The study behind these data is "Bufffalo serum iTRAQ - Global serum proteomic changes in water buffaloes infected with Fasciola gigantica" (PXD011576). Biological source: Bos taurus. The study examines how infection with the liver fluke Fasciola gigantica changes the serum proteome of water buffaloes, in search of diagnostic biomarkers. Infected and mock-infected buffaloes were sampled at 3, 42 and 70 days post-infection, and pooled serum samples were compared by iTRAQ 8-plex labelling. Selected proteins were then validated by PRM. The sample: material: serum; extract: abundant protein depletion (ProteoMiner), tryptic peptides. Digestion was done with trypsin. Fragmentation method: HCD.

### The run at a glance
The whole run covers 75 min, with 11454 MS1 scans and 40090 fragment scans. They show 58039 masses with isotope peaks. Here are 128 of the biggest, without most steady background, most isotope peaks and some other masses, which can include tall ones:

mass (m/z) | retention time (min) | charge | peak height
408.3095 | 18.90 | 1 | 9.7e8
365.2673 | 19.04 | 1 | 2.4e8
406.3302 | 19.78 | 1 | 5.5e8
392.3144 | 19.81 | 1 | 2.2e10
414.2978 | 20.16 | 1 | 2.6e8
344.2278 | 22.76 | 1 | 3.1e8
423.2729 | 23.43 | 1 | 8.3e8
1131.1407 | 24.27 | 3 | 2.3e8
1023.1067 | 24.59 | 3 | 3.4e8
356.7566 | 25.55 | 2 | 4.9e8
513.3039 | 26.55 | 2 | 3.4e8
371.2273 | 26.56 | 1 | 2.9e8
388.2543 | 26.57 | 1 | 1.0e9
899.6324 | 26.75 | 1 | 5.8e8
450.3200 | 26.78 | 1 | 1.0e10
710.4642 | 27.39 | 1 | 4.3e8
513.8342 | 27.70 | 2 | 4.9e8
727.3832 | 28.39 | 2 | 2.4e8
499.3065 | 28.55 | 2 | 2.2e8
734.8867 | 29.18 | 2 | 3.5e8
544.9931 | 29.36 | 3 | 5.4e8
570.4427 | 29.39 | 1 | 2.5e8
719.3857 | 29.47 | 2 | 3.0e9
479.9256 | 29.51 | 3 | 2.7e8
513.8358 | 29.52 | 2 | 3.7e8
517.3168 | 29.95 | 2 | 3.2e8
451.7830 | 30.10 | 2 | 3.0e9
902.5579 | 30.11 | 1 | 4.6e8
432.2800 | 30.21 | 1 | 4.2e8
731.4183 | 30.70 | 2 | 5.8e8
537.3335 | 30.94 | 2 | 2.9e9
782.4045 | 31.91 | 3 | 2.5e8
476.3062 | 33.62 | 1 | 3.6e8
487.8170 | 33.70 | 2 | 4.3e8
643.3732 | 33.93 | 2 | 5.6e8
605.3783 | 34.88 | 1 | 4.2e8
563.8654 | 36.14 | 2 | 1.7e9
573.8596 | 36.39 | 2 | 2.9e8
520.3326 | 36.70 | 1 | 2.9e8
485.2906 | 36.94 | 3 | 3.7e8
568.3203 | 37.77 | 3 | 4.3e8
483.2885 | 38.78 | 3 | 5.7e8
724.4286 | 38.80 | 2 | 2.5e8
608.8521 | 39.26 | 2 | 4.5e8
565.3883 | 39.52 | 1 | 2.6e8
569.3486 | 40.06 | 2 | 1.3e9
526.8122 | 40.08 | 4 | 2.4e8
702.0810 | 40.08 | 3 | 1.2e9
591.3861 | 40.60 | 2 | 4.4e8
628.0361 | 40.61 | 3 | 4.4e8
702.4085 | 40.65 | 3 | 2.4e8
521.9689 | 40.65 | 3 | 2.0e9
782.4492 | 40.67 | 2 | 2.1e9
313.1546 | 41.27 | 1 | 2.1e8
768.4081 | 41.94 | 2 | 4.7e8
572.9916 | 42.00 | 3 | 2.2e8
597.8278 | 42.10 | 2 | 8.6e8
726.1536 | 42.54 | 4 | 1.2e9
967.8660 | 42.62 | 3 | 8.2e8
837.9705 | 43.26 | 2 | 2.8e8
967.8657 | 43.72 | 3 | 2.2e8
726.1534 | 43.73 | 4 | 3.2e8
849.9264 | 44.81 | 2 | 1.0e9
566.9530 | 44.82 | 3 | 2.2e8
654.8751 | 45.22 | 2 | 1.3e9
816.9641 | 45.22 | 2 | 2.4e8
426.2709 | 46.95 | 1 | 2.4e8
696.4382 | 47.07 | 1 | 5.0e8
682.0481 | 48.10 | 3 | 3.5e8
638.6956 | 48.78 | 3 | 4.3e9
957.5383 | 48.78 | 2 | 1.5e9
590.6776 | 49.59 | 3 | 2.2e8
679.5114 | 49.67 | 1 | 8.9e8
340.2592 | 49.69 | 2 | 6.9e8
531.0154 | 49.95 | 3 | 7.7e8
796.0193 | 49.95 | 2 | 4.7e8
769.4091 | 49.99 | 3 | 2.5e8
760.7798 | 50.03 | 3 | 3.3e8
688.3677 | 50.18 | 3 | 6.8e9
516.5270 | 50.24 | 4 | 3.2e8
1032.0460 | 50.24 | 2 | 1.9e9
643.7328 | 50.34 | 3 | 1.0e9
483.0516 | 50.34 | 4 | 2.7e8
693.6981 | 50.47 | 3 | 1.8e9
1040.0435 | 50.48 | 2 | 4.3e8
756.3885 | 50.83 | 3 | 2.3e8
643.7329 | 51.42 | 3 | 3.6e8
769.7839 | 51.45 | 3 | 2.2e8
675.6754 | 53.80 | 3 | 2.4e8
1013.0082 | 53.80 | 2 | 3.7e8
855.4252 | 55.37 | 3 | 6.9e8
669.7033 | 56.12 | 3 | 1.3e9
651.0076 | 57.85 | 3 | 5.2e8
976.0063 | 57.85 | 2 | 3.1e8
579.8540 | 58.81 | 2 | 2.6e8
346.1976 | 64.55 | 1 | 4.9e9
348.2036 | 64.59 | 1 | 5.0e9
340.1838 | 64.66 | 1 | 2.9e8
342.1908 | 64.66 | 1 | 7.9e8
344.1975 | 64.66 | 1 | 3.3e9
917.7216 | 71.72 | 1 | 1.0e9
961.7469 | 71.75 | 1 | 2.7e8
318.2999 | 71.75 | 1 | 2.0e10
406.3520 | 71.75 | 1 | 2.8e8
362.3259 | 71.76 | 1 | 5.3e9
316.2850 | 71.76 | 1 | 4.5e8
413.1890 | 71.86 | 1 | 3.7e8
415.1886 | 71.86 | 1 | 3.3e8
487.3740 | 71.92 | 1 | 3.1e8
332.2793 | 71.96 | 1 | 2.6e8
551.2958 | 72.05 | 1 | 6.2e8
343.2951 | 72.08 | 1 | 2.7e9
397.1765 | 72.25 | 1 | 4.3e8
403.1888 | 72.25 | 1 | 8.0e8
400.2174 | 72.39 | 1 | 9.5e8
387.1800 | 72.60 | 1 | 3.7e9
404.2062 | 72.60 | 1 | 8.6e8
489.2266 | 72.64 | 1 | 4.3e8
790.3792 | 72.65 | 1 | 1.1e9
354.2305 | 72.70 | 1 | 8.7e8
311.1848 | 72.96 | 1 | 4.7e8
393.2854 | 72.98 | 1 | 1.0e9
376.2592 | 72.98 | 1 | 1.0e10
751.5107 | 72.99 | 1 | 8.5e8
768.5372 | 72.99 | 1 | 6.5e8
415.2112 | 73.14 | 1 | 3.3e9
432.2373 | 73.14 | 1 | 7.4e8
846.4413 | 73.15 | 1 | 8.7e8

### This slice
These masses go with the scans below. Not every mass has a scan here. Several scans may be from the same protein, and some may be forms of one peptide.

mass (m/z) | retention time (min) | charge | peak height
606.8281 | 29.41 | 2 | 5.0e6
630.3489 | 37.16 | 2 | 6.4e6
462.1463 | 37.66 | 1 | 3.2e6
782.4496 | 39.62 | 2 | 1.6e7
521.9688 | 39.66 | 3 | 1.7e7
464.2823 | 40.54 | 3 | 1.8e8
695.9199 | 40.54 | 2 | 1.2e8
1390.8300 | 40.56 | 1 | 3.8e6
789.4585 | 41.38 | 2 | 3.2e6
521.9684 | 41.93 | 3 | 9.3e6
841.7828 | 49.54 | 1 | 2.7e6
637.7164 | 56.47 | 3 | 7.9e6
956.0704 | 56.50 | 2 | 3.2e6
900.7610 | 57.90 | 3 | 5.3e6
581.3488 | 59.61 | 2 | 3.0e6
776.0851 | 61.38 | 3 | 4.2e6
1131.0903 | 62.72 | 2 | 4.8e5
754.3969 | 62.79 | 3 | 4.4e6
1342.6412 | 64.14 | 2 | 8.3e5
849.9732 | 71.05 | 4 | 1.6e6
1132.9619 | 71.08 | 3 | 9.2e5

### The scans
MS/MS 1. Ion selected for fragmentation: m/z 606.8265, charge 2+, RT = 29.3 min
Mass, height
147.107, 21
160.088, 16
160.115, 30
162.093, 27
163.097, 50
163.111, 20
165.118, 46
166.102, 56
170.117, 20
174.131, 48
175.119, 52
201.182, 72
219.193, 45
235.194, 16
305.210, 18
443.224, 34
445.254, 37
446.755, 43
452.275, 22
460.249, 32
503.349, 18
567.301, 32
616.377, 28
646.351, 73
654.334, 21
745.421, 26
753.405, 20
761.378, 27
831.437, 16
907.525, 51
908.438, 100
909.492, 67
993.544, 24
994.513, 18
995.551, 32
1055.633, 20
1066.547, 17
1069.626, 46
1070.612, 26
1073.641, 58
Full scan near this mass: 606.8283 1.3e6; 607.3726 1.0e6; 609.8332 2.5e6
Possible identities:
1. [iTRAQ8plex]-FDSVPTSR (prob. 98%)
Source protein: Complement C4 (C4, P01030, Bos taurus)
Fragment annotation: y1 175.12; tag ion 305.21; y4-NH3 443.22; b1 452.28; y4 460.25; b2 567.30; y6 646.35; b3 654.33; b4 753.41; y7 761.38

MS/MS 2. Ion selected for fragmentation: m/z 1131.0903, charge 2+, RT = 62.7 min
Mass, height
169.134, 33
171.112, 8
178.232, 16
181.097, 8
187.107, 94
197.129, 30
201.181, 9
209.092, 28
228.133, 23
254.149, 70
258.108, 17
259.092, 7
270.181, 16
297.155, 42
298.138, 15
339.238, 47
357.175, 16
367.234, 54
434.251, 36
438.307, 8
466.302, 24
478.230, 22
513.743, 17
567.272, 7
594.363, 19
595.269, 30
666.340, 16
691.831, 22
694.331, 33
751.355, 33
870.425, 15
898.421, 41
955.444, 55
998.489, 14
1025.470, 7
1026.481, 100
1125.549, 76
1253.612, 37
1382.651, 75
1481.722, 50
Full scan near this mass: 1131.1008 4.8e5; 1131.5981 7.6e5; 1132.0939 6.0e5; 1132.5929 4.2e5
Possible identities:
1. [+304.2054]-EC[+58.0055]VGFGAVQEVPVGLVQPA (prob. 90%)
Source protein: Complement C4 (C4, P01030, Bos taurus)
Fragment annotation: int(VP-CO) 169.13; int(AV) 171.11; y2 187.11; int(VP) 197.13; int(VQ) 228.13; int(PVG) 254.15; int(QE) 258.11; int(VGL) 270.18; y3-H2O 297.16; y3-NH3 298.14; int(VQE) 357.18; int(PVGL) 367.23; b1 434.25; int(PVGLV) 466.30; a2 567.27; b2 595.27; a3 666.34; b3 694.33; b4 751.36; a5 870.43; b5 898.42; b6 955.44; a7 998.49; b7 1026.48; b8 1125.55; b9 1253.61; b10 1382.65; b11 1481.72

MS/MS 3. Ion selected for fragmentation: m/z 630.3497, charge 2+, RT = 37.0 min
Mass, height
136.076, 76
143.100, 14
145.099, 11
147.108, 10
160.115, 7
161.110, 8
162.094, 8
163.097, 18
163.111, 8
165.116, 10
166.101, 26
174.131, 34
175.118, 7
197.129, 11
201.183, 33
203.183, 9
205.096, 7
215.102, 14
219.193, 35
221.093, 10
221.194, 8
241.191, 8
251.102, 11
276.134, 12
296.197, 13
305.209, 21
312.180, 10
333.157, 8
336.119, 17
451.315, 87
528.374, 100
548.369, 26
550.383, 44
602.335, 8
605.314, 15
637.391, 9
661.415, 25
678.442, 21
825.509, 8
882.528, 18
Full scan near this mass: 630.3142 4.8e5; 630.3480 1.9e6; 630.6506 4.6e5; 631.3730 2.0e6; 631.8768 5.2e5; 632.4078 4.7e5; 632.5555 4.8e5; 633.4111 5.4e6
Possible identities:
1. VDYGFQVK[iTRAQ8plex] (prob. 99%)
Source protein: Complement C4 (C4, P01030, Bos taurus)
Fragment annotation: Y immonium 136.08; b2 215.10; tag ion 305.21; int(DYG) 336.12; y1 451.32; y2 550.38; y3-NH3 661.42; y3 678.44; y4 825.51; y5 882.53

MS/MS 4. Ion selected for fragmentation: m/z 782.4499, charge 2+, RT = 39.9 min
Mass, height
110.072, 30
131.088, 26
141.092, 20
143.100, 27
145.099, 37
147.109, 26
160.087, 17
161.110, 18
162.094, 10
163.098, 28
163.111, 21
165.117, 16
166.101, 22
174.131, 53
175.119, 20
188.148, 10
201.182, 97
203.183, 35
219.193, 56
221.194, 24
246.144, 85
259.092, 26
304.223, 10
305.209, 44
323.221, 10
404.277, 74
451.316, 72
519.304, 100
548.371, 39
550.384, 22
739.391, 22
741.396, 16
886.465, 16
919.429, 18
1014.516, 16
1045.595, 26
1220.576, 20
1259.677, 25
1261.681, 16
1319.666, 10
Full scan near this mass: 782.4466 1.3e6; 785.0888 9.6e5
Against scan 3, the neutral mass is about 304.20 Da heavier. Shared peaks include scan 3's y1 and y2. Shifted by that mass: that scan's b2 to 519.30.
Possible identities:
1. [iTRAQ8plex]-VDYGFQVK[iTRAQ8plex] (prob. 99%)
Source protein: Complement C4 (C4, P01030, Bos taurus)
Fragment annotation: tag ion 305.21; b1 404.28; y1 451.32; b2 519.30; y2 550.38; b4 739.39; b5 886.47; b6 1014.52; y6 1045.60

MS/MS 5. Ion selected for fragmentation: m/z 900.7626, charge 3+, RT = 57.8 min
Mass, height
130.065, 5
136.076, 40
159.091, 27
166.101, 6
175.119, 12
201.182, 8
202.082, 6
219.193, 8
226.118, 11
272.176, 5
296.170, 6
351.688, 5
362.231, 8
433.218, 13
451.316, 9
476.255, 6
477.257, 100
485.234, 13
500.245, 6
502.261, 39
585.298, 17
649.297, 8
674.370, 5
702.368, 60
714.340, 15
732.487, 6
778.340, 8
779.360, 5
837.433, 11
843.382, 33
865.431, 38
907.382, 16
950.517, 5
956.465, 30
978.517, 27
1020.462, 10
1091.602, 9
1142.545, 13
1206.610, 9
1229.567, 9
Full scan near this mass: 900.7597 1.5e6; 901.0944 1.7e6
Possible identities:
1. [iTRAQ8plex]-GDPQYLLDSNSWIEEM[Oxidation]PSE[Methyl]R (prob. 85%)
2. none of these (prob. 15%)
Source protein: Complement C4 (C4, P01030, Bos taurus)
Fragment annotation: Y immonium 136.08; W immonium 159.09; y1 175.12; int(SN) 202.08; int(PQ) 226.12; b1 362.23; b2 477.26; y4-NH3 485.23; y4 502.26; y5-CH4SO 585.30; y5 649.30; b4 702.37; y6-CH4SO 714.34; y6 778.34; a5 837.43; y7-CH4SO 843.38; b5 865.43; y7 907.38; a6 950.52; y8-CH4SO 956.47; b6 978.52; y8 1020.46; b7 1091.60; y9-CH4SO 1142.55; b8 1206.61

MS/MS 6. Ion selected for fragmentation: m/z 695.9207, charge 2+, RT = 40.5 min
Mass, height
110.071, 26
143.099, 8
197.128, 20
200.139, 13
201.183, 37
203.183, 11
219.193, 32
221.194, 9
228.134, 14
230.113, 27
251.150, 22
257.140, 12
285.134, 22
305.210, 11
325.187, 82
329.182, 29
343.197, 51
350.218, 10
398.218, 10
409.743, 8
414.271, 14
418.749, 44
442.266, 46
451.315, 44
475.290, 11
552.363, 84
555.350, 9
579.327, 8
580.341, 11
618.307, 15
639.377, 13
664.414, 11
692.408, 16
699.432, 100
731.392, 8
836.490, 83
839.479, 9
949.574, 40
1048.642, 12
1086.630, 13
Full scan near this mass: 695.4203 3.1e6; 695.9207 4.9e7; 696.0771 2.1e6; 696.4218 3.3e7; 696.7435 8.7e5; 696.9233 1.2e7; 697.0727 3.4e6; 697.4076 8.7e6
Possible identities:
1. ITQVLHFTK[iTRAQ8plex] (prob. 99%)
Source protein: Complement C4 (C4, P01030, Bos taurus)
Fragment annotation: H immonium 110.07; b2-H2O 197.13; int(QV-CO) 200.14; int(QV) 228.13; int(TQ) 230.11; int(LH) 251.15; int(HF-CO) 257.14; int(HF) 285.13; tag ion 305.21; b3-H2O 325.19; int(TQV) 329.18; b3 343.20; int(VLH) 350.22; int(LHF) 398.22; y4-H2O++ 409.74; a4 414.27; y4++ 418.75; b4 442.27; y1 451.32; y5++ 475.29; y2 552.36; b5 555.35; y7-NH3++ 580.34; y8++ 639.38; a6 664.41; b6 692.41; y3 699.43; y4 836.49; b7 839.48; y5 949.57; y6 1048.64

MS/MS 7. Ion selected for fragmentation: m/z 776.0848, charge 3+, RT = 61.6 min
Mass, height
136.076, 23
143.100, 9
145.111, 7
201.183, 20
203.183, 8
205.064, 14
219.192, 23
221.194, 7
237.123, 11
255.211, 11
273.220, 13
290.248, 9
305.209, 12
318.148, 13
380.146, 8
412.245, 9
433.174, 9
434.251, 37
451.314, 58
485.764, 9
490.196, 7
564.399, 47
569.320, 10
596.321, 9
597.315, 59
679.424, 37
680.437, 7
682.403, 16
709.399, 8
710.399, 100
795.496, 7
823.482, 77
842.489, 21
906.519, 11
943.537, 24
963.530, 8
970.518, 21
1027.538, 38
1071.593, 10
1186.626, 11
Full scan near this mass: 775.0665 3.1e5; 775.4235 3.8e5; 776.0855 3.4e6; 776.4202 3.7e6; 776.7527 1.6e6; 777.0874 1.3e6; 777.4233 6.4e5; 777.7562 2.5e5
Possible identities:
1. [iTRAQ8plex]-EYLIM[Oxidation]GLDGATYDLK[iTRAQ8plex] (prob. 99%)
Source protein: Complement C4 (C4, P01030, Bos taurus)
Fragment annotation: Y immonium 136.08; int(M[Oxidation]G) 205.06; tag ion 305.21; int(IM[Oxidation]G) 318.15; int(TYD) 380.15; int(M[Oxidation]GLD) 433.17; b1 434.25; y1 451.31; y2 564.40; a2 569.32; b2 597.32; y3 679.42; a3 682.40; b3 710.40; b4 823.48; y4 842.49; b5-CH4SO 906.52; y5 943.54; b5 970.52; b6 1027.54; y7 1071.59; y8 1186.63

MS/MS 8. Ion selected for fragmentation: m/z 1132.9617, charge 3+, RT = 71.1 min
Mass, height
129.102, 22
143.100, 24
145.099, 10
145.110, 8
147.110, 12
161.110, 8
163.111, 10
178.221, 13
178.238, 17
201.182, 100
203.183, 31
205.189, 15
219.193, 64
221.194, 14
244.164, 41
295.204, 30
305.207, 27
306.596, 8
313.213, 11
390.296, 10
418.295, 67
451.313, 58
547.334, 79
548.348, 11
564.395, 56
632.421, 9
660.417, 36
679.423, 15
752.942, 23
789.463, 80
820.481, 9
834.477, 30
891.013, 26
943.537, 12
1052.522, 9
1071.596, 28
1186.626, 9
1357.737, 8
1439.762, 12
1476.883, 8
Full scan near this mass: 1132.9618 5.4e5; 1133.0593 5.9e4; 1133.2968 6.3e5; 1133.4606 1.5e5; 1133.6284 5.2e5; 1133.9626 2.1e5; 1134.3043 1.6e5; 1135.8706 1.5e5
Relative to scan 7, the neutral mass is about 1070.63 Da heavier. Recurring here: scan 7's y1, y2, y3, y7 and y8.
Possible identities:
1. [iTRAQ8plex]-LQ[Deamidated]LEPGK[iTRAQ8plex]EYLIM[Oxidation]GLDGATYDLK[iTRAQ8plex] (prob. 99%)
Source protein: Complement C4 (C4, P01030, Bos taurus)
Fragment annotation: a1 390.30; b1 418.30; y1 451.31; b2 547.33; y2 564.40; a3 632.42; b3 660.42; y3 679.42; b8++ 752.94; b4 789.46; b9++ 834.48; b10++ 891.01; b6 943.54; y7 1071.60; y8 1186.63; y11-CH4SO 1439.76

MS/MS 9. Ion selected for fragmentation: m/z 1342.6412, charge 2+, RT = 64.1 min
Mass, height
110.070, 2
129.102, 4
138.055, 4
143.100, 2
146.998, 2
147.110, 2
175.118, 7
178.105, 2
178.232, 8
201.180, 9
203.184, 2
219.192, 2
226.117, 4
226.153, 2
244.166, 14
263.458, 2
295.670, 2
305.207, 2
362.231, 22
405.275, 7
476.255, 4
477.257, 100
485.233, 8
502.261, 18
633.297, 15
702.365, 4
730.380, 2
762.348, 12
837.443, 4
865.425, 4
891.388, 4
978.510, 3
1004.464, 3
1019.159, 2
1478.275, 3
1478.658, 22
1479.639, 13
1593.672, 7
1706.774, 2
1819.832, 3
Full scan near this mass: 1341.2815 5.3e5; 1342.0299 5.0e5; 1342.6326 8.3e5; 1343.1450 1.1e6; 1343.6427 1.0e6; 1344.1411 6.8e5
Compared with scan 5, this peptide measures about 16.00 Da lighter. The peaks in common include that scan's b1, b2, b4, b5, b6, y1 and y4. Moved by the same mass: that scan's y5 to 633.30, y6 to 762.35, y7 to 891.39, y8 to 1004.46.
Possible identities:
1. [iTRAQ8plex]-GDPQYLLDSNSWIEEMPSE[Methyl]R (prob. 85%)
2. none of these (prob. 15%)
Source protein: Complement C4 (C4, P01030, Bos taurus)
Fragment annotation: y1 175.12; int(PQ) 226.12; b1 362.23; b2 477.26; y4-NH3 485.23; y4 502.26; y5 633.30; b4 702.37; y6 762.35; b5 865.43; y7 891.39; b6 978.51; y8 1004.46; y12 1478.66; y13 1593.67; y14 1706.77; y15 1819.83

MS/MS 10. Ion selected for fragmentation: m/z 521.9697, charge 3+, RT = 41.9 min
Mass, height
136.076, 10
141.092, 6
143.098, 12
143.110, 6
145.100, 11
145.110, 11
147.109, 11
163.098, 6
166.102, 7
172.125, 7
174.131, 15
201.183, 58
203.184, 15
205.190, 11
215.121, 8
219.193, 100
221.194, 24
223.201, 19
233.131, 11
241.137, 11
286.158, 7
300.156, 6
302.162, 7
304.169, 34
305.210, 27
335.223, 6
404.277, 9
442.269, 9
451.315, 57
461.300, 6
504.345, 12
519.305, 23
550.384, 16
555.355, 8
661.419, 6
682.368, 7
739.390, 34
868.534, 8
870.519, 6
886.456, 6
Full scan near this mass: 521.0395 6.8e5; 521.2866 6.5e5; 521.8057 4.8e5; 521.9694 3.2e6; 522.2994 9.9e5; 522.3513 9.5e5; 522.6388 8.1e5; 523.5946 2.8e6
The same neutral mass as scan 4, in a different charge state, but 2 min later. The peaks in common include that scan's b1, b2, b4, b5, y1 and y2.
Possible identities:
1. [iTRAQ8plex]-VDYGFQVK[iTRAQ8plex] (prob. 99%)
Source protein: Complement C4 (C4, P01030, Bos taurus)
Fragment annotation: Y immonium 136.08; tag ion 305.21; b1 404.28; y1 451.32; b2 519.31; y2 550.38; y3-NH3 661.42; b3 682.37; b4 739.39; b5 886.46

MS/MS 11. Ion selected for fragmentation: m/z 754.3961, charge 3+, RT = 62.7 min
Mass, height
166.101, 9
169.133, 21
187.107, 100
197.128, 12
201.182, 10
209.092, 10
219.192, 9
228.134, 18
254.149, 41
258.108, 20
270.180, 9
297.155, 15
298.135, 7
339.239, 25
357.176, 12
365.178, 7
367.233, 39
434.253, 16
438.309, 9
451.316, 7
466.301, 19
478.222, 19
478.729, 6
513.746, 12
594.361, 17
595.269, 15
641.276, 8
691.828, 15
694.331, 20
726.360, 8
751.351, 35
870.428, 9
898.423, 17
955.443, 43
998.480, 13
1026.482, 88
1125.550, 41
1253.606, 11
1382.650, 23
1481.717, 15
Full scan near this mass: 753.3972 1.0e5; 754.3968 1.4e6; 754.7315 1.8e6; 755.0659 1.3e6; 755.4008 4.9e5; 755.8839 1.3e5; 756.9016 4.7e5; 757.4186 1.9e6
Same neutral mass as scan 2, at another charge and at about the same time. Shared peaks include scan 2's b5, b6, b7, b8, b9, b10, b11 and y2.
Possible identities:
1. [+304.2054]-EC[+58.0055]VGFGAVQEVPVGLVQPA (prob. 90%)
Source protein: Complement C4 (C4, P01030, Bos taurus)
Fragment annotation: int(VP-CO) 169.13; y2 187.11; int(VP) 197.13; int(VQ) 228.13; int(PVG) 254.15; int(QE) 258.11; int(VGL) 270.18; y3-H2O 297.16; y3-NH3 298.14; int(VQE) 357.18; int(PVGL) 367.23; b1 434.25; int(PVGLV) 466.30; int(PVGLVQ) 594.36; b2 595.27; b3 694.33; b4 751.35; a5 870.43; b5 898.42; b6 955.44; a7 998.48; b7 1026.48; b8 1125.55; b9 1253.61; b10 1382.65; b11 1481.72

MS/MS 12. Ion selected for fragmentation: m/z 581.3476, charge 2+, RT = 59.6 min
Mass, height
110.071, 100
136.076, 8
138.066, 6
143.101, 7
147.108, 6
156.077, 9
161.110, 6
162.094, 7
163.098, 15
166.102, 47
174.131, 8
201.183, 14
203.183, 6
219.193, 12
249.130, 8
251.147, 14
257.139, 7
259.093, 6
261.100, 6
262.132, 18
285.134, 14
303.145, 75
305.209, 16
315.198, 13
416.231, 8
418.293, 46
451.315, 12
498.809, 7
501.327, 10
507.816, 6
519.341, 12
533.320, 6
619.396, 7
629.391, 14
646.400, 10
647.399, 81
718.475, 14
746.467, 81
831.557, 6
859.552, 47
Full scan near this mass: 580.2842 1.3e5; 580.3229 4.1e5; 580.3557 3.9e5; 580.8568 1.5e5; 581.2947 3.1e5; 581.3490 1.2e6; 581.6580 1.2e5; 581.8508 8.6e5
Possible identities:
1. [iTRAQ8plex]-ITQVLHF (prob. 99%)
Source protein: Complement C4 (C4, P01030, Bos taurus)
Fragment annotation: H immonium 110.07; int(LH) 251.15; y2-H2O 285.13; y2 303.15; tag ion 305.21; y3 416.23; b1 418.29; b6++ 498.81; b2-H2O 501.33; b2 519.34; a3 619.40; b3-H2O 629.39; b3 647.40; a4 718.48; b4 746.47; a5 831.56; b5 859.55

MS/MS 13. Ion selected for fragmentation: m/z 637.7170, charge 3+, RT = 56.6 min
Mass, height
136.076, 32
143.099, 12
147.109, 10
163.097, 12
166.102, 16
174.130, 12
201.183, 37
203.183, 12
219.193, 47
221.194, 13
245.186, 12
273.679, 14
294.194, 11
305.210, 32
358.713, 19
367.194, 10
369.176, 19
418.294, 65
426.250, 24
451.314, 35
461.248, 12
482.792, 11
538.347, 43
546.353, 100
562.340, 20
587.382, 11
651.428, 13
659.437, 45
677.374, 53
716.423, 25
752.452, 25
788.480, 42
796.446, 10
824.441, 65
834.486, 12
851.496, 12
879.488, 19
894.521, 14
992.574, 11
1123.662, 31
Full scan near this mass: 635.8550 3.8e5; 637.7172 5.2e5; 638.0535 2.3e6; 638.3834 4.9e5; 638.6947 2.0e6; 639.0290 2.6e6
Possible identities:
1. [iTRAQ8plex]-LQLEPGK[iTRAQ8plex]EYLI (prob. 99%)
Source protein: Complement C4 (C4, P01030, Bos taurus)
Fragment annotation: Y immonium 136.08; y2 245.19; tag ion 305.21; b1 418.29; b2 546.35; y7++ 562.34; int(PGK[iTRAQ8plex]) 587.38; b3 659.44; int(EPGK[iTRAQ8plex]) 716.42; b8++ 752.45; b4 788.48; int(PGK[iTRAQ8plex]EY) 879.49; int(PGK[iTRAQ8plex]EYL) 992.57; y7 1123.66

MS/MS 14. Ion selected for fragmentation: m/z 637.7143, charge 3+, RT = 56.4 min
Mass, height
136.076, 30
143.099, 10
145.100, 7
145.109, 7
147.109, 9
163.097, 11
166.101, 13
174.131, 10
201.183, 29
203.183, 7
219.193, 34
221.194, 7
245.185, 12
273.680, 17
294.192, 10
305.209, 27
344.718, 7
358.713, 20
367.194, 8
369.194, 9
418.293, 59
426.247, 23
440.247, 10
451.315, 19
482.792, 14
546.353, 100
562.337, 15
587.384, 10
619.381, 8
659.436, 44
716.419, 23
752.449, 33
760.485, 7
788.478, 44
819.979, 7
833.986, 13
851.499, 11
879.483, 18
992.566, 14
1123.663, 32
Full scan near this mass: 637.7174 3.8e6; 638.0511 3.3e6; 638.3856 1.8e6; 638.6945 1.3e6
The same precursor as scan 13 and at about the same time. Shared peaks include that scan's b1, b2, b3, b4, b8++, y2, y7 and y7++.
Possible identities:
1. [iTRAQ8plex]-LQLEPGK[iTRAQ8plex]EYLI (prob. 99%)
Source protein: Complement C4 (C4, P01030, Bos taurus)
Fragment annotation: Y immonium 136.08; y2 245.19; tag ion 305.21; b1 418.29; b2 546.35; y7++ 562.34; int(PGK[iTRAQ8plex]) 587.38; b3 659.44; int(EPGK[iTRAQ8plex]) 716.42; b8++ 752.45; a4 760.49; b4 788.48; b9++ 833.99; int(PGK[iTRAQ8plex]EY) 879.48; int(PGK[iTRAQ8plex]EYL) 992.57; y7 1123.66

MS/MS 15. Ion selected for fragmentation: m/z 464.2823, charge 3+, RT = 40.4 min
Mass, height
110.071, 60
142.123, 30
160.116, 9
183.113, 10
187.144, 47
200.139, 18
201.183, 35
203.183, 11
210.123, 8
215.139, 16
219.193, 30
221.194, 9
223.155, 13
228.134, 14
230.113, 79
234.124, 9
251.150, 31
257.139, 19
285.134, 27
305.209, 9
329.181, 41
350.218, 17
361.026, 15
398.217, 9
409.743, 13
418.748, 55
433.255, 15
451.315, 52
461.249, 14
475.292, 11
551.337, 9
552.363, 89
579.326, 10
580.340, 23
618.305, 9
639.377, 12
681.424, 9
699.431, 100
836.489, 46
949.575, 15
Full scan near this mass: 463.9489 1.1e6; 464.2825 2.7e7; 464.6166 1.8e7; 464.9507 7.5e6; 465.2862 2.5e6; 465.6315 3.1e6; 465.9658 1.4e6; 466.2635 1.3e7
Same neutral mass as scan 6, in a different charge state and at about the same time. Recurring here: scan 6's y1, y2, y3, y4, y4++, y5, y5++ and y8++.
Possible identities:
1. ITQVLHFTK[iTRAQ8plex] (prob. 99%)
Source protein: Complement C4 (C4, P01030, Bos taurus)
Fragment annotation: H immonium 110.07; a2 187.14; int(QV-CO) 200.14; b2 215.14; int(LH-CO) 223.16; int(QV) 228.13; int(TQ) 230.11; int(LH) 251.15; int(HF-CO) 257.14; int(HF) 285.13; tag ion 305.21; int(TQV) 329.18; y3++ 350.22; int(LHF) 398.22; y4-H2O++ 409.74; y4++ 418.75; y1 451.32; y5++ 475.29; y2 552.36; y7-NH3++ 580.34; y8++ 639.38; y3-H2O 681.42; y3 699.43; y4 836.49; y5 949.58

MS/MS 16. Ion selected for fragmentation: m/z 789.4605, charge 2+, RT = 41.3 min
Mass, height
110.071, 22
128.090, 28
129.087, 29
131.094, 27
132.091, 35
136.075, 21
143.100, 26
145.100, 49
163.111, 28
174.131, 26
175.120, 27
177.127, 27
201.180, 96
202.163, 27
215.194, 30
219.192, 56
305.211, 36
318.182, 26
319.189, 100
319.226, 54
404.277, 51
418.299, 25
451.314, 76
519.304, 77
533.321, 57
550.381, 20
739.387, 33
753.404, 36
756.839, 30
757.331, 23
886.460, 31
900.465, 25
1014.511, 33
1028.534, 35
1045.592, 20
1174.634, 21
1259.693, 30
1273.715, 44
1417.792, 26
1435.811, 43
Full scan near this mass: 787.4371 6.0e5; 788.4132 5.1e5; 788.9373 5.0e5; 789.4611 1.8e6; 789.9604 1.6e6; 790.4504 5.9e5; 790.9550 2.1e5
Possible identities: no confident match

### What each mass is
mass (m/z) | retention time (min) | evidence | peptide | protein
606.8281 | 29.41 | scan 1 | [iTRAQ8plex]-FDSVPTSR | C4
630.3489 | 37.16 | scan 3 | VDYGFQVK[iTRAQ8plex] | C4
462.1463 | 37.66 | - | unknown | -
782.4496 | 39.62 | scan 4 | [iTRAQ8plex]-VDYGFQVK[iTRAQ8plex] | C4
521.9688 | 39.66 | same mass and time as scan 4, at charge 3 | [iTRAQ8plex]-VDYGFQVK[iTRAQ8plex] | C4
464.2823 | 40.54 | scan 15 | ITQVLHFTK[iTRAQ8plex] | C4
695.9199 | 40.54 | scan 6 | ITQVLHFTK[iTRAQ8plex] | C4
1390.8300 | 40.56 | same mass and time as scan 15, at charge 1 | ITQVLHFTK[iTRAQ8plex] | C4
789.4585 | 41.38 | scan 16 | unknown | -
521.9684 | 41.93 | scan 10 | [iTRAQ8plex]-VDYGFQVK[iTRAQ8plex] | C4
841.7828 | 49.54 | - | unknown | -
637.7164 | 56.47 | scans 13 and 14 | [iTRAQ8plex]-LQLEPGK[iTRAQ8plex]EYLI | C4
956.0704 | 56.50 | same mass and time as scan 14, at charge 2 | [iTRAQ8plex]-LQLEPGK[iTRAQ8plex]EYLI | C4
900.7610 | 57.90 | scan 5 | [iTRAQ8plex]-GDPQYLLDSNSWIEEM[Oxidation]PSE[Methyl]R | C4
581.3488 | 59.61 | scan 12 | [iTRAQ8plex]-ITQVLHF | C4
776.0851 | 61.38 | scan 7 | [iTRAQ8plex]-EYLIM[Oxidation]GLDGATYDLK[iTRAQ8plex] | C4
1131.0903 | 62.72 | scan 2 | [+304.2054]-EC[+58.0055]VGFGAVQEVPVGLVQPA | C4
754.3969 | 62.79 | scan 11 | [+304.2054]-EC[+58.0055]VGFGAVQEVPVGLVQPA | C4
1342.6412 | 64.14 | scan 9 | [iTRAQ8plex]-GDPQYLLDSNSWIEEMPSE[Methyl]R | C4
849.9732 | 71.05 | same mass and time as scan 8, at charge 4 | [iTRAQ8plex]-LQ[Deamidated]LEPGK[iTRAQ8plex]EYLIM[Oxidation]GLDGATYDLK[iTRAQ8plex] | C4
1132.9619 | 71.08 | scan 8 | [iTRAQ8plex]-LQ[Deamidated]LEPGK[iTRAQ8plex]EYLIM[Oxidation]GLDGATYDLK[iTRAQ8plex] | C4

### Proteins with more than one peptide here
- Scans 1, 2, 3, 4, 5, 6, 7, 8, 9, 10, 11, 12, 13, 14 and 15: 9 peptides of Complement C4 (C4, P01030, Bos taurus). These scans cover residues 1523-1549, 1620-1627, 1644-1652 and 1672-1713 of its 1741 residues.